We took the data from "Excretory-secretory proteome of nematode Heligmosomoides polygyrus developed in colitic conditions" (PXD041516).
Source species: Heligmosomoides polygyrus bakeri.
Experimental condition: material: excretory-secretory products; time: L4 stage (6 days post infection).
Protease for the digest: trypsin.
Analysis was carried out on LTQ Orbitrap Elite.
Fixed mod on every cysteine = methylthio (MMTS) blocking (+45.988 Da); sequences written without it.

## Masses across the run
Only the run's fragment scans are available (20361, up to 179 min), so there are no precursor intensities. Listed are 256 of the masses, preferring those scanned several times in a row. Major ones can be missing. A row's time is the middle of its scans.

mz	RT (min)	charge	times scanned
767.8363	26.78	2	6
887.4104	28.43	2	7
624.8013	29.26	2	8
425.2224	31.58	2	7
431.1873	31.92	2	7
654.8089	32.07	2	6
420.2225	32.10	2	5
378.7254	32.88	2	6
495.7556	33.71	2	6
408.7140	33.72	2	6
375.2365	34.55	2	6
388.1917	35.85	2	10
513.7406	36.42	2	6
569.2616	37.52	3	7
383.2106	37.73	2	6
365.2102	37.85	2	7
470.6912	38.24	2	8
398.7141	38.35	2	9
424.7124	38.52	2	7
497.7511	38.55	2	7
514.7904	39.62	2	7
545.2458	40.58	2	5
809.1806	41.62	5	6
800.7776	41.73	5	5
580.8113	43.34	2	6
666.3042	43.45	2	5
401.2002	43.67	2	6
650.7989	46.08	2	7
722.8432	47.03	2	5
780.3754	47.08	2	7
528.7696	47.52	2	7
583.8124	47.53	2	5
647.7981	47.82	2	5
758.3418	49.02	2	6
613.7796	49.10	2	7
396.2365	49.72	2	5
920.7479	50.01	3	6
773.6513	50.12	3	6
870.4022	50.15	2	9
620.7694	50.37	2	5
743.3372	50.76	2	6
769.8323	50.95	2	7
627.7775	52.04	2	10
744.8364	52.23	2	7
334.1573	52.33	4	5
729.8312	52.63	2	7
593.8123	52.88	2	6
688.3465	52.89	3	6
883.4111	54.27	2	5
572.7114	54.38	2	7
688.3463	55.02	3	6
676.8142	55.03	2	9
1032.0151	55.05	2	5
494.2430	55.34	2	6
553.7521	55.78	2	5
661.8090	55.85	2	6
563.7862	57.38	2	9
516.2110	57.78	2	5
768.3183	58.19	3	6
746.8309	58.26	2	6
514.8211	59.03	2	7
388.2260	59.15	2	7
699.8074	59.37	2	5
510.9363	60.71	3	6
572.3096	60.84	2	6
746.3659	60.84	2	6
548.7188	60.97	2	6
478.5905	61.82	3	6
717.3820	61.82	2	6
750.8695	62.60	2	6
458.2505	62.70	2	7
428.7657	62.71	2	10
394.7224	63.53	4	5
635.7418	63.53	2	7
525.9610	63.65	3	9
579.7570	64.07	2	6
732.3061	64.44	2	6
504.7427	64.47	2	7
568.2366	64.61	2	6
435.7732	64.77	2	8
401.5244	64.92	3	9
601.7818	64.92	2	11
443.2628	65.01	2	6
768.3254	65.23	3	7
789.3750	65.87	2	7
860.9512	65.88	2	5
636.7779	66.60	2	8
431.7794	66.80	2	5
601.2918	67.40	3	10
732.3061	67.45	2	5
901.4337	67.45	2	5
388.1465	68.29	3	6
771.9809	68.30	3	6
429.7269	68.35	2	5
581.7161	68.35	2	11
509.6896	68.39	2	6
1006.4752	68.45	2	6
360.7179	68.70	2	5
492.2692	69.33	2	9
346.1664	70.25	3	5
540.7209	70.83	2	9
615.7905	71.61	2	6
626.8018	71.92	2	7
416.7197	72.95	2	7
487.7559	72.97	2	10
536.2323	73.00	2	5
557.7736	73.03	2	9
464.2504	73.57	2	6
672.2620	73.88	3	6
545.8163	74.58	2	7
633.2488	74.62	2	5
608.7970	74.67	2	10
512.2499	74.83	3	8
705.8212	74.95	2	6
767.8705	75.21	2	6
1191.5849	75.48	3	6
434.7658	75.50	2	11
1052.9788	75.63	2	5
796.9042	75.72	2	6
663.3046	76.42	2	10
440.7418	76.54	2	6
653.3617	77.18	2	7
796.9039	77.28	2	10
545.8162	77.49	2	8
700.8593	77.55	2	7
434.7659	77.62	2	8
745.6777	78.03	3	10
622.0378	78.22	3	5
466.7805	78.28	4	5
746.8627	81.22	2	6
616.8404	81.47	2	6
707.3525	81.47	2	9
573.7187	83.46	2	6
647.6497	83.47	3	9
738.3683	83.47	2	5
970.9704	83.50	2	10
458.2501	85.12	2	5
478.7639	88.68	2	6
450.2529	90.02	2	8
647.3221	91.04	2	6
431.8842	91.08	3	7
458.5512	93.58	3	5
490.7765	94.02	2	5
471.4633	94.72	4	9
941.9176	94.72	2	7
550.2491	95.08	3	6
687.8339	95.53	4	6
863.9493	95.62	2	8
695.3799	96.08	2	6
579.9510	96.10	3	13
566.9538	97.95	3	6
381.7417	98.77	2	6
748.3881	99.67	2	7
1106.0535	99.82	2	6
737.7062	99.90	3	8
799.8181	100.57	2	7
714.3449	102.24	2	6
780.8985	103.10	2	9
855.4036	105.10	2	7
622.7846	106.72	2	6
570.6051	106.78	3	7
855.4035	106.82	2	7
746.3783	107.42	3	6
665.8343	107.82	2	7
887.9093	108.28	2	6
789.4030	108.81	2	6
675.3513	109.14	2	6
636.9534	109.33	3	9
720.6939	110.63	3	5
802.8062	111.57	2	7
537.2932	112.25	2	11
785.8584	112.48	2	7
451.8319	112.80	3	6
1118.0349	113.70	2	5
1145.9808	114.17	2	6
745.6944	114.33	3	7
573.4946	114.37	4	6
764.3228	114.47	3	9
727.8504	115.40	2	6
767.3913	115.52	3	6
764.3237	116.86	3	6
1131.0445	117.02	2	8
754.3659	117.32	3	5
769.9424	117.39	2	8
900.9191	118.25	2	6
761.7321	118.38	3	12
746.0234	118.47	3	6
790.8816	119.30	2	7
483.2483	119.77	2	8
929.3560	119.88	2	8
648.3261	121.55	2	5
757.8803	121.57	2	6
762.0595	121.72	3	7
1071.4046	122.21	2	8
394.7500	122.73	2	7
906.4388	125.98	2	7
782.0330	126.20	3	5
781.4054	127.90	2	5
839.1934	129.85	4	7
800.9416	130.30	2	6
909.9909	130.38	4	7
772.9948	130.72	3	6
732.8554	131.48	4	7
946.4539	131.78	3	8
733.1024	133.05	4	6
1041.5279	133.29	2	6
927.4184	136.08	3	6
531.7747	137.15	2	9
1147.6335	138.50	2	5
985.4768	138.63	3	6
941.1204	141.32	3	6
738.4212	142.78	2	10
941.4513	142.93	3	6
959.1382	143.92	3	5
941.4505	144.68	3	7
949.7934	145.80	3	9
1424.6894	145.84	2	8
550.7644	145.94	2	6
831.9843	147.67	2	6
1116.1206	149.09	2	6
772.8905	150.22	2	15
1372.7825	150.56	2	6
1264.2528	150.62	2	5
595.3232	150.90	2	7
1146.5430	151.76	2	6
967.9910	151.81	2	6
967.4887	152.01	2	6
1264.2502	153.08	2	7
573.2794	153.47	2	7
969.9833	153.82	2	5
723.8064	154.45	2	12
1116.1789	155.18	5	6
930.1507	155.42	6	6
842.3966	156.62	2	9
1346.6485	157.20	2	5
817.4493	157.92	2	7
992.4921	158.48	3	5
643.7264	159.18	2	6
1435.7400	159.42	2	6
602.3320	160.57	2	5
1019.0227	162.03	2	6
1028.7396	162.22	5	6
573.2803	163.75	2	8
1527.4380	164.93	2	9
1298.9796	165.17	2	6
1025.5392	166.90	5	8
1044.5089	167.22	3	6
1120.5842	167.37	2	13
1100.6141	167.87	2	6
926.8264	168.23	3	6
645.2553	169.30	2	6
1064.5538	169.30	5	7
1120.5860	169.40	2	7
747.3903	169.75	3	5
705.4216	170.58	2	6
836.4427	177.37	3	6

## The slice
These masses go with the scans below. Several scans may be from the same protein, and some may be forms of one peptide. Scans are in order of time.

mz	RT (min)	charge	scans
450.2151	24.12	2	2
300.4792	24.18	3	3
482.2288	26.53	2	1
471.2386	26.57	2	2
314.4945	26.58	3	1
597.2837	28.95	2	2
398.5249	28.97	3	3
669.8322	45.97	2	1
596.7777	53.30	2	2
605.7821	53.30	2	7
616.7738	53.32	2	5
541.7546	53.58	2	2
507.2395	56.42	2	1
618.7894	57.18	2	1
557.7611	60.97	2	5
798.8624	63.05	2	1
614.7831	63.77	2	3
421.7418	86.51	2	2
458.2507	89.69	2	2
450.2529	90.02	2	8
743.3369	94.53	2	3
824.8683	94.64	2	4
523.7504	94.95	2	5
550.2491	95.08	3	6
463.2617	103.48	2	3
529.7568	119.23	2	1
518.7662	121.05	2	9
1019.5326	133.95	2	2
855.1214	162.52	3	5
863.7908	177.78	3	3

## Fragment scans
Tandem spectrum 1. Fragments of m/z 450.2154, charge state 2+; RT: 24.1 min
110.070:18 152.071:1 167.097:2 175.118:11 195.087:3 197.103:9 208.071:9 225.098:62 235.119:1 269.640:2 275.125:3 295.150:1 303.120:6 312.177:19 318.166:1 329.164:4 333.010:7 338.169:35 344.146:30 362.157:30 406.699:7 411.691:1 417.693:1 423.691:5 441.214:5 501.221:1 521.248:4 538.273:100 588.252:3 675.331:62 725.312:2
Ions assigned: 175.118 y1 +R | 312.177 y2 +H | 538.273 y4 +PE | 269.640 y4(2+) | 675.331 y5 +H | 338.169 y5(2+) | 406.699 y6(2+) +H | 225.098 b2 +SH | 362.157 b3 +H | 588.252 b5 +PE | 725.312 b6 +H | 295.150 y2-NH3 | 521.248 y4-NH3 | 329.164 y5-H2O(2+) | 344.146 b3-H2O | 197.103 a2 | 235.119 int(HP) | 275.125 int(HH) | 501.221 int(HHPE) | 110.070 immonium H
Candidates:
  SHHPEHR [almost certain, 99%]
From: GLOBIN domain-containing protein (HPBE_LOCUS8958, A0A183FNA3)

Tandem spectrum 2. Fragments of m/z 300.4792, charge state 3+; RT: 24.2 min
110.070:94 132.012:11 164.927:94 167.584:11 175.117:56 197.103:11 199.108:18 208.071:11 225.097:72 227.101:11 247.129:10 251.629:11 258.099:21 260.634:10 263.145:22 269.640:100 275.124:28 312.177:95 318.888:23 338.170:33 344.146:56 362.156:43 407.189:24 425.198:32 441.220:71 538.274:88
Same neutral mass as scan 1, in a different charge state and at about the same time. Recurring here: that scan's b2, b3, y1, y2, y4, y4(2+) and y5(2+).
Ions assigned: 175.117 y1 +R | 312.177 y2 +H | 441.220 y3 +E | 538.274 y4 +P | 269.640 y4(2+) | 338.170 y5(2+) +H | 225.097 b2 +SH | 362.156 b3 +H | 260.634 y4-H2O(2+) | 344.146 b3-H2O | 197.103 a2 | 199.108 int(PE-CO) | 227.101 int(PE) | 247.129 int(HH-CO) | 275.124 int(HH) | 110.070 immonium H
Candidates:
  SHHPEHR [almost certain, 99%]
From: GLOBIN domain-containing protein (HPBE_LOCUS8958, A0A183FNA3)

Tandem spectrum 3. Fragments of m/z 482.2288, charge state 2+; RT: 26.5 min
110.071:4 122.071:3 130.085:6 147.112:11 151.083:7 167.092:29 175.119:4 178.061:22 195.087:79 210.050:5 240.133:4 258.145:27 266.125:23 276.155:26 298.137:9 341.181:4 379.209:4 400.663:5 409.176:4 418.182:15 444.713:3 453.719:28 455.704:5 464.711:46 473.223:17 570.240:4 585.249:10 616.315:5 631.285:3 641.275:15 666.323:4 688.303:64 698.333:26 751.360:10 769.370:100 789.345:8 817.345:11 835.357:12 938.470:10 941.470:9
Ions assigned: 147.112 y1 +K | 276.155 y2 +E | 585.249 y5 +TAD[+21.9819] | 698.333 y6 +L | 769.370 y7 +A | 453.719 y8(2+) +H | 195.087 b2 +GH | 266.125 b3 +A | 379.209 b4 +L | 688.303 b7 +TAD[+21.9819] | 817.345 b8 +E | 409.176 b8(2+) | 130.085 y1-NH3 | 258.145 y2-H2O | 751.360 y7-H2O | 444.713 y8-H2O(2+) | 167.092 a2 | 789.345 a8 | 473.223 prec-H2O(2+) | 110.071 immonium H
Candidates:
  GHALTADEK and a sodium ion in place of a proton (+21.982 Da), position not fixed by the fragments [highly likely, 90%]
From: GLOBIN domain-containing protein (HPBE_LOCUS8958, A0A183FNA3)

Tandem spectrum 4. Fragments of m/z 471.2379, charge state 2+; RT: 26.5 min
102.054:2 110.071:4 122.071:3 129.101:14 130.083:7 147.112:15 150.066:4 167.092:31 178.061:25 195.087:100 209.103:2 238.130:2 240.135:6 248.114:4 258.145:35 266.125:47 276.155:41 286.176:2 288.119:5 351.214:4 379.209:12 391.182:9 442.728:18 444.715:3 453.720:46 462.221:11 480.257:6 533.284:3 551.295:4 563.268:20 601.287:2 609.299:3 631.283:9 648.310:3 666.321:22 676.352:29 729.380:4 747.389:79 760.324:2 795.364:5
Against scan 3, the neutral mass is about 21.98 Da lighter. Recurring here: scan 3's b2, b3, b4, y1 and y2. Shifted by that mass: scan 3's b7 to 666.321, b8 to 795.364, y5 to 563.268, y6 to 676.352, y7 to 747.389.
Ions assigned: 147.112 y1 +K | 276.155 y2 +E | 391.182 y3 +D | 462.221 y4 +A | 563.268 y5 +T | 676.352 y6 +L | 747.389 y7 +A | 442.728 y8(2+) +H | 195.087 b2 +GH | 266.125 b3 +A | 379.209 b4 +L | 480.257 b5 +T | 551.295 b6 +A | 666.321 b7 +D | 795.364 b8 +E | 129.101 y1-H2O | 258.145 y2-H2O | 729.380 y7-H2O | 248.114 b3-H2O | 533.284 b6-H2O | 648.310 b7-H2O | 167.092 a2 | 238.130 a3 | 351.214 a4 | 209.103 int(HA) | 286.176 int(ALT) | 288.119 int(TAD) | 102.054 immonium E | 110.071 immonium H
Candidates:
  GHALTADEK [almost certain, 99%]
From: GLOBIN domain-containing protein (HPBE_LOCUS8958, A0A183FNA3)

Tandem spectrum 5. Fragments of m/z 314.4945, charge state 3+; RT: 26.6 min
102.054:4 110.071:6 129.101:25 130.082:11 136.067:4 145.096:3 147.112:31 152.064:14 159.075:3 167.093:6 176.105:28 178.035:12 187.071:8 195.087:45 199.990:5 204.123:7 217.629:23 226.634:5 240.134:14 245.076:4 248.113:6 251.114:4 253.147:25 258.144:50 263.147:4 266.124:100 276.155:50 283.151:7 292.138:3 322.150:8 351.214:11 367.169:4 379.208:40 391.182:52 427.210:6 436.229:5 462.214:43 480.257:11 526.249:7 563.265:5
The same neutral mass as scan 4, in a different charge state and at about the same time. Recurring here: scan 4's b3, b4, b5, y1, y2, y3, y4 and y5.
Ions assigned: 147.112 y1 +K | 276.155 y2 +E | 391.182 y3 +D | 462.214 y4 +A | 563.265 y5 +T | 195.087 b2 +GH | 266.124 b3 +A | 379.208 b4 +L | 480.257 b5 +T | 129.101 y1-H2O | 258.144 y2-H2O | 248.113 b3-H2O | 167.093 a2 | 351.214 a4 | 159.075 int(AD-CO) | 187.071 int(AD) | 245.076 int(DE) | 102.054 immonium E | 110.071 immonium H
Candidates:
  GHALTADEK [almost certain, 99%]
From: GLOBIN domain-containing protein (HPBE_LOCUS8958, A0A183FNA3)

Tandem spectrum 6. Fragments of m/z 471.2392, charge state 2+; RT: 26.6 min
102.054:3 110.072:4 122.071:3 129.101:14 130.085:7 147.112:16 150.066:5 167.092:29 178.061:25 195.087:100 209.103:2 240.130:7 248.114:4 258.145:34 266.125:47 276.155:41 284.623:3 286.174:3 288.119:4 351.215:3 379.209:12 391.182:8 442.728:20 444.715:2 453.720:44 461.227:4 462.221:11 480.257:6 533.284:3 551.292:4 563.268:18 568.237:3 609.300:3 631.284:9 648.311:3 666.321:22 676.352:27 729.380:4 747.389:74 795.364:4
Same neutral mass as scan 5, in a different charge state and at about the same time. Recurring here: scan 5's b3, b4, b5, y1, y2, y3, y4 and y5.
Ions assigned: 147.112 y1 +K | 276.155 y2 +E | 391.182 y3 +D | 462.221 y4 +A | 563.268 y5 +T | 676.352 y6 +L | 747.389 y7 +A | 442.728 y8(2+) +H | 195.087 b2 +GH | 266.125 b3 +A | 379.209 b4 +L | 480.257 b5 +T | 551.292 b6 +A | 666.321 b7 +D | 795.364 b8 +E | 129.101 y1-H2O | 130.085 y1-NH3 | 258.145 y2-H2O | 729.380 y7-H2O | 248.114 b3-H2O | 533.284 b6-H2O | 648.311 b7-H2O | 167.092 a2 | 351.215 a4 | 209.103 int(HA) | 286.174 int(ALT) | 288.119 int(TAD) | 102.054 immonium E | 110.072 immonium H
Candidates:
  GHALTADEK [almost certain, 99%]
From: GLOBIN domain-containing protein (HPBE_LOCUS8958, A0A183FNA3)

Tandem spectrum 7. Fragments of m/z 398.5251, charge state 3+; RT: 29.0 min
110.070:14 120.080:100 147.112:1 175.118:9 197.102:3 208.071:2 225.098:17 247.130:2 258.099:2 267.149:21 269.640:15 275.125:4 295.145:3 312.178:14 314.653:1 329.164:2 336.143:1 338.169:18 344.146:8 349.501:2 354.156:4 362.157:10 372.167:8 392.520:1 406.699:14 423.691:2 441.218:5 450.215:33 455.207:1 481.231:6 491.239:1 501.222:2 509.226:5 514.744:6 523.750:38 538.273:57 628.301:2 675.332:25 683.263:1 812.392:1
Against scan 1, the neutral mass is about 294.14 Da heavier. Recurring here: scan 1's y1, y2, y4, y4(2+), y5, y5(2+) and y6(2+).
Ions assigned: 175.118 y1 +R | 312.178 y2 +H | 441.218 y3 +E | 538.273 y4 +P | 269.640 y4(2+) | 675.332 y5 +H | 338.169 y5(2+) | 812.392 y6 +H | 406.699 y6(2+) | 450.215 y7(2+) +S | 523.750 y8(2+) +F | 349.501 y8(3+) | 295.145 b2 +FF | 329.164 y5-H2O(2+) | 514.744 y8-H2O(2+) | 501.222 b4-H2O | 267.149 a2 | 392.520 prec-H2O(3+) | 197.102 int(SH-CO) | 225.098 int(SH) | 247.130 int(HH-CO) | 275.125 int(HH) | 344.146 int(SHH-H2O) | 354.156 int(FSH-H2O) | 362.157 int(SHH) | 372.167 int(FSH) | 509.226 int(FSHH) | 110.070 immonium H | 120.080 immonium F
Candidates:
  FFSHHPEHR [almost certain, 99%]
From: GLOBIN domain-containing protein (HPBE_LOCUS8958, A0A183FNA3)

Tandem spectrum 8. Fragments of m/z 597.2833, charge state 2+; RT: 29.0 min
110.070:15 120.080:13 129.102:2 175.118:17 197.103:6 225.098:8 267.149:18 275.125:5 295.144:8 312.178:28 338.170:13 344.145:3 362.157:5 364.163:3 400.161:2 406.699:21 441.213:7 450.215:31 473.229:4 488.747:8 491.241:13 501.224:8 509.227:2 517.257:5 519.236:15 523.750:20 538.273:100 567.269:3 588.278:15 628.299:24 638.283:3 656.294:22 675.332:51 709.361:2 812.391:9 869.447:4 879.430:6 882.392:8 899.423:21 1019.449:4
The same neutral mass as scan 7, in a different charge state and at about the same time. Shared peaks include that scan's y2, y4, y5, y5(2+), y6, y6(2+), y7(2+) and y8(2+).
Ions assigned: 175.118 y1 +R | 312.178 y2 +H | 538.273 y4 +PE | 675.332 y5 +H | 338.170 y5(2+) | 812.391 y6 +H | 406.699 y6(2+) | 899.423 y7 +S | 450.215 y7(2+) | 523.750 y8(2+) +F | 295.144 b2 +FF | 519.236 b4 +SH | 656.294 b5 +H | 882.392 b7 +PE | 1019.449 b8 +H | 364.163 b3-H2O | 501.224 b4-H2O | 638.283 b5-H2O | 267.149 a2 | 491.241 a4 | 628.299 a5 | 588.278 prec-H2O(2+) | 197.103 int(SH-CO) | 225.098 int(SH) | 275.125 int(HH) | 344.145 int(SHH-H2O) | 362.157 int(SHH) | 509.227 int(FSHH) | 110.070 immonium H | 120.080 immonium F
Candidates:
  FFSHHPEHR [almost certain, 99%]
From: GLOBIN domain-containing protein (HPBE_LOCUS8958, A0A183FNA3)

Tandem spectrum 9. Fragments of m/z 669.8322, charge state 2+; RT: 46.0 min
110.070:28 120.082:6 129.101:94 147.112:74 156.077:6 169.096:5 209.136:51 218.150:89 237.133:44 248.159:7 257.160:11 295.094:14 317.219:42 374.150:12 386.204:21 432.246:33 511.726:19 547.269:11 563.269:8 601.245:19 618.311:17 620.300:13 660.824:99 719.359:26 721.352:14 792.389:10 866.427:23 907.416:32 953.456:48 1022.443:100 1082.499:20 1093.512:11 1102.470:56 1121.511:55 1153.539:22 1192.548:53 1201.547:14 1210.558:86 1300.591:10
Ions assigned: 147.112 y1 +K | 218.150 y2 +A | 317.219 y3 +V | 432.246 y4 +D | 547.269 y5 +D | 618.311 y6 +A | 719.359 y7 +T | 866.427 y8 +F | 953.456 y9 +S | 1082.499 y10 +E | 1153.539 y11 +A | 1210.558 y12 +G | 257.160 b3 +KGA | 386.204 b4 +E | 620.300 b6 +SF | 721.352 b7 +T | 792.389 b8 +A | 907.416 b9 +D | 1022.443 b10 +D | 511.726 b10(2+) | 1121.511 b11 +V | 1192.548 b12 +A | 129.101 y1-H2O | 169.096 b2-NH3 | 1093.512 a11 | 660.824 prec-H2O(2+) | 120.082 immonium F
Candidates:
  KGAESFTADDVAK [almost certain, 99%]
From: GLOBIN domain-containing protein (HPBE_LOCUS8958, A0A183FNA3)

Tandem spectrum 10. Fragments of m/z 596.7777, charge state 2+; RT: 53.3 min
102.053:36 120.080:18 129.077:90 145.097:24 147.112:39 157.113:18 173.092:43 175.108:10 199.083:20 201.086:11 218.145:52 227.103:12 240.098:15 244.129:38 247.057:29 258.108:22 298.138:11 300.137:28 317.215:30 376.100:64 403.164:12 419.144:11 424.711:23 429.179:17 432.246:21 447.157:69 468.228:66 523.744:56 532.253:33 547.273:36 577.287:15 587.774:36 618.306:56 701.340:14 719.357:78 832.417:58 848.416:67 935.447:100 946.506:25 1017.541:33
Against scan 9, the neutral mass is about 146.11 Da lighter. Recurring here: scan 9's y1, y3, y4, y5 and y6.
Ions assigned: 147.112 y1 +K | 317.215 y3 +VA | 432.246 y4 +D | 547.273 y5 +D | 618.306 y6 +A | 701.340 y7 +T[-18.0106] | 848.416 y8 +F | 424.711 y8(2+) | 935.447 y9 +S | 468.228 y9(2+) | 258.108 b3 +GAE | 523.744 y10-H2O(2+) | 240.098 b3-H2O | 587.774 prec-H2O(2+) | 173.092 int(AE-CO) | 201.086 int(AE) | 120.080 immonium F
Candidates:
  GAESFT[-18.0106]ADDVAK [more likely than not, 75%]
From: GLOBIN domain-containing protein (HPBE_LOCUS8958, A0A183FNA3), if the peptide is right

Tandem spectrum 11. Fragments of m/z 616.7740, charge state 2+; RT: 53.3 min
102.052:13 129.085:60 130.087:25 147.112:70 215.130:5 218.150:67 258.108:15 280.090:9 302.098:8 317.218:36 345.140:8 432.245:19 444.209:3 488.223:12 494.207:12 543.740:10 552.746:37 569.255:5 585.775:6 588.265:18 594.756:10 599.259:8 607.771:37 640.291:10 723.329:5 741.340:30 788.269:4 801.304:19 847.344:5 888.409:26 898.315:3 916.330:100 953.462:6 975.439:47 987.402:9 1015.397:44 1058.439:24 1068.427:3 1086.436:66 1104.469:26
Against scan 9, the neutral mass is about 106.12 Da lighter. Shared peaks include scan 9's y1, y2, y3 and y4. Shifted by that mass: that scan's b9 to 801.304 (b8 here), b10 to 916.330 (b9 here), b11 to 1015.397 (b10 here), b12 to 1086.436 (b11 here).
Ions assigned: 147.112 y1 +K | 218.150 y2 +A | 317.218 y3 +V | 432.245 y4 +D | 569.255 y5 +D[+21.9819] | 640.291 y6 +A | 741.340 y7 +T | 888.409 y8 +F | 975.439 y9 +S | 488.223 y9(2+) | 552.746 y10(2+) +E | 588.265 y11(2+) +A | 258.108 b3 +GAE | 345.140 b4 +S | 801.304 b8 | 916.330 b9 +D | 1015.397 b10 +V | 1086.436 b11 +A | 130.087 y1-NH3 | 723.329 y7-H2O | 543.740 y10-H2O(2+) | 898.315 b9-H2O | 1068.427 b11-H2O | 987.402 a10 | 1058.439 a11 | 607.771 prec-H2O(2+)
Candidates:
  GAESFTADDVAK and a sodium ion in place of a proton (+21.982 Da), position not fixed by the fragments [highly likely, 90%]
From: GLOBIN domain-containing protein (HPBE_LOCUS8958, A0A183FNA3)

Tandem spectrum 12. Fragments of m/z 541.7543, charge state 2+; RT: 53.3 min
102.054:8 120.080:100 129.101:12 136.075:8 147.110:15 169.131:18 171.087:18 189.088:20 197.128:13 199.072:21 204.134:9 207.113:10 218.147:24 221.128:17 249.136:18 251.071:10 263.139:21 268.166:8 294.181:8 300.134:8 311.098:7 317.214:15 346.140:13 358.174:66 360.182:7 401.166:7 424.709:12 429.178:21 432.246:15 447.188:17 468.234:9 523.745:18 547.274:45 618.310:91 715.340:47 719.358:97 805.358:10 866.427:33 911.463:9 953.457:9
Compared with scan 9, the neutral mass is about 256.16 Da lighter. Shared peaks include that scan's y2, y3, y4, y5, y6, y7, y8 and y9.
Ions assigned: 147.110 y1 +K | 218.147 y2 +A | 317.214 y3 +V | 432.246 y4 +D | 547.274 y5 +D | 618.310 y6 +A | 719.358 y7 +T | 360.182 y7(2+) | 866.427 y8 +F | 953.457 y9 +S | 129.101 y1-H2O | 424.709 y8-H2O(2+) | 468.234 y9-H2O(2+) | 199.072 b2-H2O | 346.140 b3-H2O | 447.188 b4-H2O | 102.054 a1 | 189.088 a2 | 401.166 int(ADDV) | 120.080 immonium F
Candidates:
  ESFTADDVAK [almost certain, 99%]
From: GLOBIN domain-containing protein (HPBE_LOCUS8958, A0A183FNA3)

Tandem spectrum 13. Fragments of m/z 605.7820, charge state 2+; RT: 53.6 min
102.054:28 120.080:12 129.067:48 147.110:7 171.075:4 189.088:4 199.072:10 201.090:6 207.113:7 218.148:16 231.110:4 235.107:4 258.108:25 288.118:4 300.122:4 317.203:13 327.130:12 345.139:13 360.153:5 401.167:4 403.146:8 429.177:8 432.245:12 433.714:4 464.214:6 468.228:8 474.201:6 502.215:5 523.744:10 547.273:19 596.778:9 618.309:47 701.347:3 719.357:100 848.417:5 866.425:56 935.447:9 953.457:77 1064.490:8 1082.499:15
Relative to scan 11, this peptide measures about 21.98 Da lighter. The peaks in common include scan 11's b3, b4, y1, y2 and y4. Moved by the same mass: that scan's y5 to 547.273, y6 to 618.309, y7 to 719.357, y8 to 866.425, y9 to 953.457.
Ions assigned: 147.110 y1 +K | 218.148 y2 +A | 432.245 y4 +DV | 547.273 y5 +D | 618.309 y6 +A | 719.357 y7 +T | 866.425 y8 +F | 433.714 y8(2+) | 953.457 y9 +S | 1082.499 y10 +E | 129.067 b2 +GA | 258.108 b3 +E | 345.139 b4 +S | 701.347 y7-H2O | 848.417 y8-H2O | 935.447 y9-H2O | 468.228 y9-H2O(2+) | 1064.490 y10-H2O | 327.130 b4-H2O | 474.201 b5-H2O | 596.778 prec-H2O(2+) | 207.113 int(SF-CO) | 235.107 int(SF) | 288.118 int(AES) | 401.167 int(ADDV) | 403.146 int(TADD) | 102.054 immonium E | 120.080 immonium F
Candidates:
  GAESFTADDVAK [almost certain, 99%]
From: GLOBIN domain-containing protein (HPBE_LOCUS8958, A0A183FNA3)

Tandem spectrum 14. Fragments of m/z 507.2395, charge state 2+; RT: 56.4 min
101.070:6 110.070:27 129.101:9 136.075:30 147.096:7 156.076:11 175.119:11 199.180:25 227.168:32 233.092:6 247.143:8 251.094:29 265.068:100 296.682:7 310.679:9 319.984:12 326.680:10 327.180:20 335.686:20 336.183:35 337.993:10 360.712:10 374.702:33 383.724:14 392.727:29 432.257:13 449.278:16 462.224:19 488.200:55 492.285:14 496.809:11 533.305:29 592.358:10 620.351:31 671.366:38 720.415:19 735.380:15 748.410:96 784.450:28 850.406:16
Ions assigned: 175.119 y1 +R | 492.285 y4 +AVF | 735.380 y6 +NE | 850.406 y7 +D | 136.075 immonium Y
Candidates:
  YDNEAVFR [more likely than not, 80%]
From: GLOBIN domain-containing protein (HPBE_LOCUS8958, A0A183FNA3), if the peptide is right

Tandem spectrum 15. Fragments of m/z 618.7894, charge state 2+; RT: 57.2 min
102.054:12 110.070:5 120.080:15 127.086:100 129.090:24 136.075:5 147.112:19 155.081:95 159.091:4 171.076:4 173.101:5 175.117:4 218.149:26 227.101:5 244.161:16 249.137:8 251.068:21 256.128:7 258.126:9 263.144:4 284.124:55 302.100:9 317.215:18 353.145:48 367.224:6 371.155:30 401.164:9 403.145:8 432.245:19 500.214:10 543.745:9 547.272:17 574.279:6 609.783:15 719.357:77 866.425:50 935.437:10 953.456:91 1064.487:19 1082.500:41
Relative to scan 13, the neutral mass is about 26.01 Da heavier. Recurring here: that scan's y1, y2, y4, y5, y7, y8, y9 and y10. Moved by the same mass: that scan's b2 to 155.081, b3 to 284.124, b4 to 371.155.
Ions assigned: 147.112 y1 +K | 218.149 y2 +A | 317.215 y3 +V | 432.245 y4 +D | 547.272 y5 +D | 719.357 y7 +TA | 866.425 y8 +F | 953.456 y9 +S | 1082.500 y10 +E | 155.081 b2 +[+26.0157]-GA | 284.124 b3 +E | 371.155 b4 +S | 935.437 y9-H2O | 1064.487 y10-H2O | 353.145 b4-H2O | 500.214 b5-H2O | 127.086 a2 | 256.128 a3 | 609.783 prec-H2O(2+) | 302.100 int(ADD) | 401.164 int(ADDV) | 403.145 int(TADD) | 102.054 immonium E | 120.080 immonium F
Candidates:
  [+26.0157]-GAESFTADDVAK [highly likely, 85%]
From: GLOBIN domain-containing protein (HPBE_LOCUS8958, A0A183FNA3)

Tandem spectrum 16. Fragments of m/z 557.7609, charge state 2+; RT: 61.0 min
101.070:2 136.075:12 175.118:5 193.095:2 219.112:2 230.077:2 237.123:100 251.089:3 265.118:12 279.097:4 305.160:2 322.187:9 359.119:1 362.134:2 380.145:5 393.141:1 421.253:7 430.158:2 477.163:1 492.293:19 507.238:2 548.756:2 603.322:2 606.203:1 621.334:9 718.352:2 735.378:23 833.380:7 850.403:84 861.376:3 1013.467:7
Ions assigned: 175.118 y1 +R | 322.187 y2 +F | 421.253 y3 +V | 492.293 y4 +A | 621.334 y5 +E | 735.378 y6 +N | 850.403 y7 +D | 1013.467 y8 +Y | 507.238 y8(2+) | 265.118 b2 +TY | 380.145 b3 +D | 305.160 y2-NH3 | 603.322 y5-H2O | 718.352 y6-NH3 | 833.380 y7-NH3 | 362.134 b3-H2O | 477.163 b4-NH3 | 606.203 b5-NH3 | 237.123 a2 | 548.756 prec-H2O(2+) | 230.077 int(DN) | 279.097 int(YD) | 359.119 int(DNE) | 393.141 int(YDN) | 430.158 int(DNEA) | 136.075 immonium Y
Candidates:
  TYDNEAVFR [almost certain, 99%]
From: GLOBIN domain-containing protein (HPBE_LOCUS8958, A0A183FNA3)

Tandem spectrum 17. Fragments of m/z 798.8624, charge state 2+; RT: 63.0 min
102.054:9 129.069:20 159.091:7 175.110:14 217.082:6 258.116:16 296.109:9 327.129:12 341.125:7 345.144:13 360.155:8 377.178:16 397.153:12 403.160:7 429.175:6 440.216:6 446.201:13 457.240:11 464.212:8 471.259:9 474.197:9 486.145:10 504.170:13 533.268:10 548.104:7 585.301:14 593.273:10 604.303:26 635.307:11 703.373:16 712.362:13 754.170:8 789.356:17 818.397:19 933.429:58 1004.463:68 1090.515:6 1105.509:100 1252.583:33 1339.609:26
Compared with scan 13, the neutral mass is about 386.16 Da heavier. Shared peaks include scan 13's b4. Shifted by that mass: that scan's y1 to 533.268 (y4 here), y2 to 604.303 (y5 here), y4 to 818.397 (y7 here), y5 to 933.429 (y8 here), y6 to 1004.463 (y9 here).
Ions assigned: 377.178 y3 +SDR | 533.268 y4 +K[+27.9949] | 604.303 y5 +A | 703.373 y6 +V | 818.397 y7 +D | 933.429 y8 +D | 1004.463 y9 +A | 1105.509 y10 +T | 1252.583 y11 +F | 1339.609 y12 +S | 345.144 b4 | 360.155 y3-NH3 | 327.129 b4-H2O | 474.197 b5-H2O | 217.082 int(ES) | 102.054 immonium E
Candidates:
  GAESFTADDVAK[+27.9949]SDR [highly likely, 90%]
From: GLOBIN domain-containing protein (HPBE_LOCUS8958, A0A183FNA3)

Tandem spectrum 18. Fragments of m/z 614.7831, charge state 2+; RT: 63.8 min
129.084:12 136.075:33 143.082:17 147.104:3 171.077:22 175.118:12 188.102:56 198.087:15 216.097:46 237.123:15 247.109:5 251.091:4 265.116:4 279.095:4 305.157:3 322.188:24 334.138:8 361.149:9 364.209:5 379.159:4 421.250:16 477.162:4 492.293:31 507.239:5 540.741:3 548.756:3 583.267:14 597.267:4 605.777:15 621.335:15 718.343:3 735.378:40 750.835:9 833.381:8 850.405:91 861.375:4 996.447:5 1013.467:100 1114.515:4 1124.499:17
Relative to scan 16, the neutral mass is about 114.04 Da heavier. The peaks in common include scan 16's y2, y3, y4, y5, y6, y7, y8 and y8(2+). Shifted by that mass: that scan's b2 to 379.159 (b3 here).
Ions assigned: 175.118 y1 +R | 322.188 y2 +F | 421.250 y3 +V | 492.293 y4 +A | 621.335 y5 +E | 735.378 y6 +N | 850.405 y7 +D | 1013.467 y8 +Y | 507.239 y8(2+) | 1114.515 y9 +T | 216.097 b2 +NT | 379.159 b3 +Y | 305.157 y2-NH3 | 833.381 y7-NH3 | 996.447 y8-NH3 | 548.756 y9-H2O(2+) | 198.087 b2-H2O | 361.149 b3-H2O | 477.162 b4-NH3 | 188.102 a2 | 605.777 prec-H2O(2+) | 237.123 int(TY-CO) | 247.109 int(TY-H2O) | 265.116 int(TY) | 279.095 int(YD) | 136.075 immonium Y
Candidates:
  NTYDNEAVFR [almost certain, 99%]
From: GLOBIN domain-containing protein (HPBE_LOCUS8958, A0A183FNA3)

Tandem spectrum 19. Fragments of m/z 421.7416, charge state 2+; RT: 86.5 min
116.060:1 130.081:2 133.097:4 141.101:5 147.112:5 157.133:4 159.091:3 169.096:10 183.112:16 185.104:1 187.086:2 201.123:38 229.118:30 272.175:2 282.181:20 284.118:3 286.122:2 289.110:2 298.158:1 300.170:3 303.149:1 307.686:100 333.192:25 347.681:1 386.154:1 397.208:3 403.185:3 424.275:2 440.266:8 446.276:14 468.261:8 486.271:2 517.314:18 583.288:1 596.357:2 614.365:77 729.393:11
Ions assigned: 147.112 y1 +K | 333.192 y2 +W | 446.276 y3 +L | 517.314 y4 +A | 614.365 y5 +P | 307.686 y5(2+) | 729.393 y6 +D | 229.118 b2 +LD | 397.208 b4 +PA | 201.123 a2 | 141.101 int(PA-CO) | 169.096 int(PA) | 272.175 int(LW-CO) | 282.181 int(PAL) | 300.170 int(LW) | 468.261 int(PALW) | 159.091 immonium W
Candidates:
  LDPALWK [almost certain, 99%]
From: GLOBIN domain-containing protein (HPBE_LOCUS8958, A0A183FNA3)

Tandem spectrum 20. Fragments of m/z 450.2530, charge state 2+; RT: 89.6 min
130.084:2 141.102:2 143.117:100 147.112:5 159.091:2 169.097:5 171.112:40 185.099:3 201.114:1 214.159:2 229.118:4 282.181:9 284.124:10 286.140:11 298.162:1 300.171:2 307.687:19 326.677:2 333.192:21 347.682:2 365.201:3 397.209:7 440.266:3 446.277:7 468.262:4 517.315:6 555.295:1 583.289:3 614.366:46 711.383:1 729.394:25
Compared with scan 19, this peptide measures about 57.02 Da heavier. Recurring here: that scan's y1, y2, y3, y4, y5, y5(2+) and y6. Shifted by that mass: scan 19's b2 to 286.140 (b3 here).
Ions assigned: 147.112 y1 +K | 333.192 y2 +W | 446.277 y3 +L | 517.315 y4 +A | 614.366 y5 +P | 307.687 y5(2+) | 729.394 y6 +D | 365.201 y6(2+) | 171.112 b2 +GL | 286.140 b3 +D | 711.383 y6-H2O | 143.117 a2 | 141.102 int(PA-CO) | 169.097 int(PA) | 229.118 int(LD) | 282.181 int(PAL) | 284.124 int(DPA) | 300.171 int(LW) | 397.209 int(LDPA) | 468.262 int(PALW) | 159.091 immonium W
Candidates:
  GLDPALWK [almost certain, 99%]
From: GLOBIN domain-containing protein (HPBE_LOCUS8958, A0A183FNA3)

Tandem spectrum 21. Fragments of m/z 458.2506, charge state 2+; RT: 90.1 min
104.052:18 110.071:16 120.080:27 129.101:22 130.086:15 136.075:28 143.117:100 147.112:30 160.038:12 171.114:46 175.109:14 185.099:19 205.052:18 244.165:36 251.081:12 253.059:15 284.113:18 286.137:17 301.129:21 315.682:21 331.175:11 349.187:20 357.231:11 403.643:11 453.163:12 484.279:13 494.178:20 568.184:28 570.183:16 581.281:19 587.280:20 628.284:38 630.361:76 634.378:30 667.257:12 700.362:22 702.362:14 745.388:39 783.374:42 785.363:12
Compared with scan 20, the neutral mass is about 16.00 Da heavier. The peaks in common include that scan's b2, b3 and y1. Moved by the same mass, divided by the ion's charge: that scan's y2 to 349.187, y5 to 630.361, y5(2+) to 315.682, y6 to 745.388.
Ions assigned: 147.112 y1 +K | 349.187 y2 +W[+15.9949] | 630.361 y5 +PAL | 315.682 y5(2+) | 745.388 y6 +D | 171.114 b2 +GL | 286.137 b3 +D | 129.101 y1-H2O | 130.086 y1-NH3 | 331.175 y2-H2O | 143.117 a2
Candidates:
  GLDPALW[+15.9949]K [highly likely, 85%]
From: GLOBIN domain-containing protein (HPBE_LOCUS8958, A0A183FNA3)

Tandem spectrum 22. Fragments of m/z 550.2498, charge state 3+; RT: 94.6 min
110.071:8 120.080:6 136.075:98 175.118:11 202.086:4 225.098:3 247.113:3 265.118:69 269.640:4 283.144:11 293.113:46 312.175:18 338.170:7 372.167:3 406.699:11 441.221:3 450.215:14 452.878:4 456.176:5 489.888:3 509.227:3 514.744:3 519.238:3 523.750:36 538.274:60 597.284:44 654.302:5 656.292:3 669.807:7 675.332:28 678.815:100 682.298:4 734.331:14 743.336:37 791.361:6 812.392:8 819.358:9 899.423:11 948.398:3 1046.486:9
Compared with scan 7, this peptide measures about 455.17 Da heavier. The peaks in common include that scan's y4, y4(2+), y5, y5(2+), y6, y6(2+), y7(2+) and y8(2+).
Ions assigned: 175.118 y1 +R | 312.175 y2 +H | 441.221 y3 +E | 538.274 y4 +P | 269.640 y4(2+) | 675.332 y5 +H | 338.170 y5(2+) | 812.392 y6 +H | 406.699 y6(2+) | 899.423 y7 +S | 450.215 y7(2+) | 1046.486 y8 +F | 523.750 y8(2+) | 597.284 y9(2+) +F | 678.815 y10(2+) +Y | 452.878 y10(3+) | 743.336 y11(2+) +E | 293.113 b2 +YE | 456.176 b3 +Y | 514.744 y8-H2O(2+) | 669.807 y10-H2O(2+) | 734.331 y11-H2O(2+) | 265.118 a2 | 225.098 int(SH) | 372.167 int(FSH) | 509.227 int(FSHH) | 519.238 int(FFSH) | 110.071 immonium H | 120.080 immonium F | 136.075 immonium Y
Candidates:
  YEYFFSHHPEHR [almost certain, 99%]
From: GLOBIN domain-containing protein (HPBE_LOCUS8958, A0A183FNA3)

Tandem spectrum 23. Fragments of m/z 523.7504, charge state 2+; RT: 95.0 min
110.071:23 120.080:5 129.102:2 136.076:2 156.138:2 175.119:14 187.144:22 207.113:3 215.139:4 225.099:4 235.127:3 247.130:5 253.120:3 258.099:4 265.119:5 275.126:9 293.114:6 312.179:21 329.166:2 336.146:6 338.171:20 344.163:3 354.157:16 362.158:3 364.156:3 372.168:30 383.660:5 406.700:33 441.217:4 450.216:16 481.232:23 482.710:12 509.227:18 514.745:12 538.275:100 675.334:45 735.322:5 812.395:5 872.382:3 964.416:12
Relative to scan 8, this peptide measures about 147.07 Da lighter. Recurring here: that scan's y1, y2, y4, y5, y5(2+), y6, y6(2+) and y7(2+). Moved by the same mass: scan 8's b4 to 372.168 (b3 here), b5 to 509.227 (b4 here), b7 to 735.322 (b6 here), b8 to 872.382 (b7 here).
Ions assigned: 175.119 y1 +R | 312.179 y2 +H | 441.217 y3 +E | 538.275 y4 +P | 675.334 y5 +H | 338.171 y5(2+) | 812.395 y6 +H | 406.700 y6(2+) | 450.216 y7(2+) +S | 372.168 b3 +FSH | 509.227 b4 +H | 735.322 b6 +PE | 872.382 b7 +H | 329.166 y5-H2O(2+) | 354.157 b3-H2O | 207.113 a2 | 481.232 a4 | 514.745 prec-H2O(2+) | 225.099 int(SH) | 247.130 int(HH-CO) | 275.126 int(HH) | 362.158 int(SHH) | 110.071 immonium H | 120.080 immonium F
Candidates:
  FSHHPEHR [almost certain, 99%]
From: GLOBIN domain-containing protein (HPBE_LOCUS8958, A0A183FNA3)

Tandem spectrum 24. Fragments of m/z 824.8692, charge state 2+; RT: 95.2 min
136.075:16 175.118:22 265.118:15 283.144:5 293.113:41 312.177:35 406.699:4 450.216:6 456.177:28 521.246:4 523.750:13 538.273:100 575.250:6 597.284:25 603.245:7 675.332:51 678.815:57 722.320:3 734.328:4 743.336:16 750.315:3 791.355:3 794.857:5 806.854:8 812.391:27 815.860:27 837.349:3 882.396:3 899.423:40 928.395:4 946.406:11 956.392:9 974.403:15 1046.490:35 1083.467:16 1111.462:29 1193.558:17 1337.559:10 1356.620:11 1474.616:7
Same neutral mass as scan 22, at another charge. Shared peaks include that scan's y6(2+), y7, y7(2+), y8, y8(2+), y9(2+), y10(2+) and y11(2+).
Ions assigned: 175.118 y1 +R | 312.177 y2 +H | 538.273 y4 +PE | 675.332 y5 +H | 812.391 y6 +H | 406.699 y6(2+) | 899.423 y7 +S | 450.216 y7(2+) | 1046.490 y8 +F | 523.750 y8(2+) | 1193.558 y9 +F | 597.284 y9(2+) | 1356.620 y10 +Y | 678.815 y10(2+) | 743.336 y11(2+) +E | 293.113 b2 +YE | 456.177 b3 +Y | 603.245 b4 +F | 750.315 b5 +F | 837.349 b6 +S | 974.403 b7 +H | 1111.462 b8 +H | 1337.559 b10 +PE | 1474.616 b11 +H | 521.246 y4-NH3 | 882.396 y7-NH3 | 734.328 y11-H2O(2+) | 956.392 b7-H2O | 265.118 a2 | 575.250 a4 | 722.320 a5 | 946.406 a7 | 1083.467 a8 | 815.860 prec-H2O(2+) | 136.075 immonium Y
Candidates:
  YEYFFSHHPEHR [almost certain, 99%]
From: GLOBIN domain-containing protein (HPBE_LOCUS8958, A0A183FNA3)

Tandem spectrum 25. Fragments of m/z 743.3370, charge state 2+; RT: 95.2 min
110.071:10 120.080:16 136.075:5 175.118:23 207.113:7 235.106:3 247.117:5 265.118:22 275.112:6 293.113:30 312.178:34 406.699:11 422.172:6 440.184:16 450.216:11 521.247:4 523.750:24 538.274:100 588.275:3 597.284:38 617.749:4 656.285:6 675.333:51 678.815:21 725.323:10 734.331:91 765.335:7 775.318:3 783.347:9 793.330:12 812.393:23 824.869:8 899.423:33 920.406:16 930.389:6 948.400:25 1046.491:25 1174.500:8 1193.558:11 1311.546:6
Against scan 24, this peptide measures about 163.06 Da lighter. The peaks in common include scan 24's y6(2+), y7, y7(2+), y8, y8(2+), y9, y9(2+) and y10(2+). Moved by the same mass: scan 24's b3 to 293.113 (b2 here), b4 to 440.184 (b3 here), b8 to 948.400 (b7 here), b10 to 1174.500 (b9 here), b11 to 1311.546 (b10 here).
Ions assigned: 175.118 y1 +R | 312.178 y2 +H | 538.274 y4 +PE | 675.333 y5 +H | 812.393 y6 +H | 406.699 y6(2+) | 899.423 y7 +S | 450.216 y7(2+) | 1046.491 y8 +F | 523.750 y8(2+) | 1193.558 y9 +F | 597.284 y9(2+) | 678.815 y10(2+) +Y | 293.113 b2 +EY | 440.184 b3 +F | 948.400 b7 | 1174.500 b9 +PE | 1311.546 b10 +H | 656.285 b10(2+) | 521.247 y4-NH3 | 588.275 y9-H2O(2+) | 422.172 b3-H2O | 793.330 b6-H2O | 930.389 b7-H2O | 265.118 a2 | 920.406 a7 | 734.331 prec-H2O(2+) | 207.113 int(FS-CO) | 235.106 int(FS) | 110.071 immonium H | 120.080 immonium F | 136.075 immonium Y
Candidates:
  EYFFSHHPEHR [almost certain, 99%]
From: GLOBIN domain-containing protein (HPBE_LOCUS8958, A0A183FNA3)

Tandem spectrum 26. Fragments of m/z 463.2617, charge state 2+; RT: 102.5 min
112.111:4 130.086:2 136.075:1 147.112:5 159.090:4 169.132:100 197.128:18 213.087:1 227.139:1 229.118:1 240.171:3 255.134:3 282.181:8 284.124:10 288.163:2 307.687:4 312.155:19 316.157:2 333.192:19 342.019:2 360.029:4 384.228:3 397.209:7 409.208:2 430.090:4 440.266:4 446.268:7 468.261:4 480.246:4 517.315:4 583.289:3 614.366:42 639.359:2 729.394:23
Against scan 20, this peptide measures about 26.02 Da heavier. Shared peaks include scan 20's y1, y2, y4, y5, y5(2+) and y6. Shifted by that mass: scan 20's b2 to 197.128, b3 to 312.155.
Ions assigned: 147.112 y1 +K | 333.192 y2 +W | 517.315 y4 +AL | 614.366 y5 +P | 307.687 y5(2+) | 729.394 y6 +D | 197.128 b2 +[+26.0157]-GL | 312.155 b3 +D | 409.208 b4 +P | 480.246 b5 +A | 130.086 y1-NH3 | 169.132 a2 | 213.087 int(DP) | 229.118 int(LD) | 282.181 int(PAL) | 284.124 int(DPA) | 397.209 int(LDPA) | 468.261 int(PALW) | 159.090 immonium W
Candidates:
  [+26.0157]-GLDPALWK [highly likely, 85%]
From: GLOBIN domain-containing protein (HPBE_LOCUS8958, A0A183FNA3)

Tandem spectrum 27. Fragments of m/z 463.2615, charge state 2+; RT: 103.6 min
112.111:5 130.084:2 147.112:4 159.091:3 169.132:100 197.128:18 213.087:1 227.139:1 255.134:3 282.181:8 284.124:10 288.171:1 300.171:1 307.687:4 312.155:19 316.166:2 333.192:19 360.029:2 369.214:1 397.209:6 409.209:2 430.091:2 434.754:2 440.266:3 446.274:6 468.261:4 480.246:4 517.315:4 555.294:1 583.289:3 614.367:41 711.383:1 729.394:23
Same precursor as scan 26. Recurring here: that scan's b4, b5, y1, y2, y4, y5, y5(2+) and y6.
Ions assigned: 147.112 y1 +K | 333.192 y2 +W | 446.274 y3 +L | 517.315 y4 +A | 614.367 y5 +P | 307.687 y5(2+) | 729.394 y6 +D | 197.128 b2 +[+26.0157]-GL | 312.155 b3 +D | 409.209 b4 +P | 480.246 b5 +A | 130.084 y1-NH3 | 316.166 y2-NH3 | 711.383 y6-H2O | 169.132 a2 | 213.087 int(DP) | 282.181 int(PAL) | 284.124 int(DPA) | 300.171 int(LW) | 397.209 int(LDPA) | 468.261 int(PALW) | 159.091 immonium W
Candidates:
  [+26.0157]-GLDPALWK [highly likely, 85%]
From: GLOBIN domain-containing protein (HPBE_LOCUS8958, A0A183FNA3)

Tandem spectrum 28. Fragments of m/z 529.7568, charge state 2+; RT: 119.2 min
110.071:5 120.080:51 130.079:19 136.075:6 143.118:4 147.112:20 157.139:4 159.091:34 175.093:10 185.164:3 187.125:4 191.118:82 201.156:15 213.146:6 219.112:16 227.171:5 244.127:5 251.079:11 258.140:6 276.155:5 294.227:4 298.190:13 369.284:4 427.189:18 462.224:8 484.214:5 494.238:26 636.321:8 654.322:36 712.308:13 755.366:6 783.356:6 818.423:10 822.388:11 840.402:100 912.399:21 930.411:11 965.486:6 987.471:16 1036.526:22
Ions assigned: no assignments
Candidates: no reliable match

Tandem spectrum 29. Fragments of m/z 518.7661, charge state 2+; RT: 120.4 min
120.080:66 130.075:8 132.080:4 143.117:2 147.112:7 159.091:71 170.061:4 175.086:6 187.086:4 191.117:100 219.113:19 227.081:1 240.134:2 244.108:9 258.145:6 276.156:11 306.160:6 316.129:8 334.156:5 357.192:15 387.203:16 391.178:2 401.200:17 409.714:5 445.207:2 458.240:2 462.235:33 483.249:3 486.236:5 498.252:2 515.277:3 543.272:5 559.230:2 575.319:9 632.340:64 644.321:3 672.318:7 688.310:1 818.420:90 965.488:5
Ions assigned: 147.112 y1 +K | 276.156 y2 +E | 462.235 y3 +W | 575.319 y4 +I | 632.340 y5 +G | 818.420 y6 +W | 409.714 y6(2+) | 965.488 y7 +F | 483.249 y7(2+) | 219.113 b2 +AF | 258.145 y2-H2O | 445.207 y3-NH3 | 401.200 y6-NH3(2+) | 191.117 a2 | 244.108 int(WG) | 306.160 int(FW-CO) | 316.129 int(WE) | 334.156 int(FW) | 357.192 int(WGI) | 391.178 int(FWG) | 486.236 int(GIWE) | 543.272 int(WGIW) | 120.080 immonium F | 159.091 immonium W
Candidates:
  AFWGIWEK [almost certain, 99%]
From: GLOBIN domain-containing protein (HPBE_LOCUS8958, A0A183FNA3)

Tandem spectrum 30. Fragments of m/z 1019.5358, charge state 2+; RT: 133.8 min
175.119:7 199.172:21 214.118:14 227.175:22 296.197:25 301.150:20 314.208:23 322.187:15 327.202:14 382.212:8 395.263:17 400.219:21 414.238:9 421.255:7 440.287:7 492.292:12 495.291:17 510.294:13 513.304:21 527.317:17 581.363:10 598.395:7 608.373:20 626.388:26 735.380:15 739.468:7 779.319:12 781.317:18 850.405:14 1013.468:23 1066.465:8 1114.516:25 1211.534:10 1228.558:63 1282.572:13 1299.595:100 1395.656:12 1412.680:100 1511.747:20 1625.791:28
Against scan 18, this peptide measures about 809.51 Da heavier. Recurring here: that scan's y1, y2, y3, y4, y6, y7, y8 and y9.
Ions assigned: 175.119 y1 +R | 322.187 y2 +F | 421.255 y3 +V | 492.292 y4 +A | 735.380 y6 +NE | 850.405 y7 +D | 1013.468 y8 +Y | 1114.516 y9 +T | 1228.558 y10 +N | 1299.595 y11 +A | 1412.680 y12 +L | 1511.747 y13 +V | 1625.791 y14 +N | 227.175 b2 +LL | 314.208 b3 +S | 527.317 b5 +VN | 626.388 b6 +V | 739.468 b7 +L | 1211.534 y10-NH3 | 1282.572 y11-NH3 | 1395.656 y12-NH3 | 296.197 b3-H2O | 395.263 b4-H2O | 510.294 b5-NH3 | 608.373 b6-H2O | 598.395 a6 | 214.118 int(VN) | 301.150 int(SVN) | 327.202 int(NVL) | 400.219 int(SVNV)
Candidates:
  LLSVNVLANTYDNEAVFR [almost certain, 99%]
From: GLOBIN domain-containing protein (HPBE_LOCUS8958, A0A183FNA3)

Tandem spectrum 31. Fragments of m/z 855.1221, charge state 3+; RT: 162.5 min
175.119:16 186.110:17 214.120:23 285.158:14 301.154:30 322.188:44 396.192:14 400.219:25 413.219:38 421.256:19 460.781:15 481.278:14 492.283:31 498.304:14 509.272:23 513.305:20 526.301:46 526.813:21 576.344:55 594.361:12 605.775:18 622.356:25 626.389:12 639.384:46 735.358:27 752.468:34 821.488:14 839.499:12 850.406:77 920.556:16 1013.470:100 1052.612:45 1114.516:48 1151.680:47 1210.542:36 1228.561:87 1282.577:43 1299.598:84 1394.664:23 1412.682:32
Relative to scan 30, this peptide measures about 525.29 Da heavier. Shared peaks include scan 30's y2, y3, y7, y8, y9, y10, y11 and y12. Shifted by that mass: that scan's b2 to 752.468 (b7 here), b3 to 839.499 (b8 here), b5 to 1052.612 (b10 here), b6 to 1151.680 (b11 here).
Ions assigned: 175.119 y1 +R | 322.188 y2 +F | 421.256 y3 +V | 850.406 y7 | 1013.470 y8 +Y | 1114.516 y9 +T | 1228.561 y10 +N | 1299.598 y11 +A | 1412.682 y12 +L | 285.158 b3 +LGN | 413.219 b4 +Q | 526.301 b5 +L | 639.384 b6 +L | 752.468 b7 +L | 839.499 b8 +S | 1052.612 b10 +VN | 1151.680 b11 +V | 1210.542 y10-H2O | 605.775 y10-H2O(2+) | 1282.577 y11-NH3 | 1394.664 y12-H2O | 396.192 b4-NH3 | 509.272 b5-NH3 | 622.356 b6-NH3 | 821.488 b8-H2O | 920.556 b9-H2O | 498.304 a5 | 214.120 int(VN) | 400.219 int(SVNV)
Candidates:
  LGNQLLLSVNVLANTYDNEAVFR [almost certain, 99%]
From: GLOBIN domain-containing protein (HPBE_LOCUS8958, A0A183FNA3)

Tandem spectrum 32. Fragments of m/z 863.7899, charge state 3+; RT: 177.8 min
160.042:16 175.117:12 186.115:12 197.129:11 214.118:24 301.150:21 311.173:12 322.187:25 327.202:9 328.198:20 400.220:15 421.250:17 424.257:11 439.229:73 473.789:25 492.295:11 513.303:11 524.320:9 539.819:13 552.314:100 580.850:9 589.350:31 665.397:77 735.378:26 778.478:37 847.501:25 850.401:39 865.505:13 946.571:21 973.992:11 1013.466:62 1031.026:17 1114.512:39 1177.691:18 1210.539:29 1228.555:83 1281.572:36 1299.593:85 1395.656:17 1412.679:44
Relative to scan 31, this peptide measures about 26.00 Da heavier. The peaks in common include that scan's y2, y3, y7, y8, y9, y10, y11 and y12. Shifted by that mass: that scan's b4 to 439.229, b5 to 552.314, b6 to 665.397, b7 to 778.478, b8 to 865.505.
Ions assigned: 175.117 y1 +R | 322.187 y2 +F | 421.250 y3 +V | 492.295 y4 +A | 735.378 y6 +NE | 850.401 y7 +D | 1013.466 y8 +Y | 1114.512 y9 +T | 1228.555 y10 +N | 1299.593 y11 +A | 1412.679 y12 +L | 197.129 b2 +[+26.0157]-LG | 311.173 b3 +N | 439.229 b4 +Q | 552.314 b5 +L | 665.397 b6 +L | 778.478 b7 +L | 865.505 b8 +S | 1177.691 b11 +VNV | 1210.539 y10-H2O | 1281.572 y11-H2O | 1395.656 y12-NH3 | 847.501 b8-H2O | 946.571 b9-H2O | 524.320 a5 | 214.118 int(VN) | 301.150 int(SVN) | 327.202 int(NVL) | 400.220 int(SVNV)
Candidates:
  [+26.0157]-LGNQLLLSVNVLANTYDNEAVFR [more likely than not, 80%]
From: GLOBIN domain-containing protein (HPBE_LOCUS8958, A0A183FNA3), if the peptide is right

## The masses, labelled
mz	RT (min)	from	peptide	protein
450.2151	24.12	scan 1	SHHPEHR	GLOBIN domain-containing protein (A0A183FNA3)
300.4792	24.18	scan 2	SHHPEHR	GLOBIN domain-containing protein (A0A183FNA3)
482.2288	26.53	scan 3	GHALTADEK with a sodium ion in place of a proton (+21.982 Da) (unlocalised)	GLOBIN domain-containing protein (A0A183FNA3)
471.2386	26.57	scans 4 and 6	GHALTADEK	GLOBIN domain-containing protein (A0A183FNA3)
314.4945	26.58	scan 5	GHALTADEK	GLOBIN domain-containing protein (A0A183FNA3)
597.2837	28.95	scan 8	FFSHHPEHR	GLOBIN domain-containing protein (A0A183FNA3)
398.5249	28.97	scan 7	FFSHHPEHR	GLOBIN domain-containing protein (A0A183FNA3)
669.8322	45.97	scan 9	KGAESFTADDVAK	GLOBIN domain-containing protein (A0A183FNA3)
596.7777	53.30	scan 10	GAESFT[-18.0106]ADDVAK (uncertain)	GLOBIN domain-containing protein (A0A183FNA3), if the peptide is right
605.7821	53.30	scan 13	GAESFTADDVAK	GLOBIN domain-containing protein (A0A183FNA3)
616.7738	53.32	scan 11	GAESFTADDVAK, carrying a sodium ion in place of a proton (+21.982 Da) at an undetermined site	GLOBIN domain-containing protein (A0A183FNA3)
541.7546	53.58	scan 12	ESFTADDVAK	GLOBIN domain-containing protein (A0A183FNA3)
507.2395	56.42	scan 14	YDNEAVFR (uncertain)	GLOBIN domain-containing protein (A0A183FNA3), if the peptide is right
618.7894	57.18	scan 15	[+26.0157]-GAESFTADDVAK	GLOBIN domain-containing protein (A0A183FNA3)
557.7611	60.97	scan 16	TYDNEAVFR	GLOBIN domain-containing protein (A0A183FNA3)
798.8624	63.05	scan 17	GAESFTADDVAK[+27.9949]SDR	GLOBIN domain-containing protein (A0A183FNA3)
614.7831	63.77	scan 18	NTYDNEAVFR	GLOBIN domain-containing protein (A0A183FNA3)
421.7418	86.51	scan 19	LDPALWK	GLOBIN domain-containing protein (A0A183FNA3)
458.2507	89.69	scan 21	GLDPALW[+15.9949]K	GLOBIN domain-containing protein (A0A183FNA3)
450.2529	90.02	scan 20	GLDPALWK	GLOBIN domain-containing protein (A0A183FNA3)
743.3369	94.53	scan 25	EYFFSHHPEHR	GLOBIN domain-containing protein (A0A183FNA3)
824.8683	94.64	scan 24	YEYFFSHHPEHR	GLOBIN domain-containing protein (A0A183FNA3)
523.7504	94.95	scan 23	FSHHPEHR	GLOBIN domain-containing protein (A0A183FNA3)
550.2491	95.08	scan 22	YEYFFSHHPEHR	GLOBIN domain-containing protein (A0A183FNA3)
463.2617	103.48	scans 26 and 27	[+26.0157]-GLDPALWK	GLOBIN domain-containing protein (A0A183FNA3)
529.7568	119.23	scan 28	no label	-
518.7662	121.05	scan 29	AFWGIWEK	GLOBIN domain-containing protein (A0A183FNA3)
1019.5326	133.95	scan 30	LLSVNVLANTYDNEAVFR	GLOBIN domain-containing protein (A0A183FNA3)
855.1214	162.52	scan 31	LGNQLLLSVNVLANTYDNEAVFR	GLOBIN domain-containing protein (A0A183FNA3)
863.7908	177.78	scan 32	[+26.0157]-LGNQLLLSVNVLANTYDNEAVFR (uncertain)	GLOBIN domain-containing protein (A0A183FNA3), if the peptide is right

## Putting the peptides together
- Scans 1, 2, 3, 4, 5, 6, 7, 8, 9, 11, 12, 13, 15, 16, 17, 18, 19, 20, 21, 22, 23, 24, 25, 26, 27, 29, 30 and 31: 17 peptides of GLOBIN domain-containing protein (HPBE_LOCUS8958, A0A183FNA3). These scans cover residues 51-62, 66-81, 85-107, 121-136 and 142-150 of its 176 residues. Scans 10, 14 and 32 may belong here too.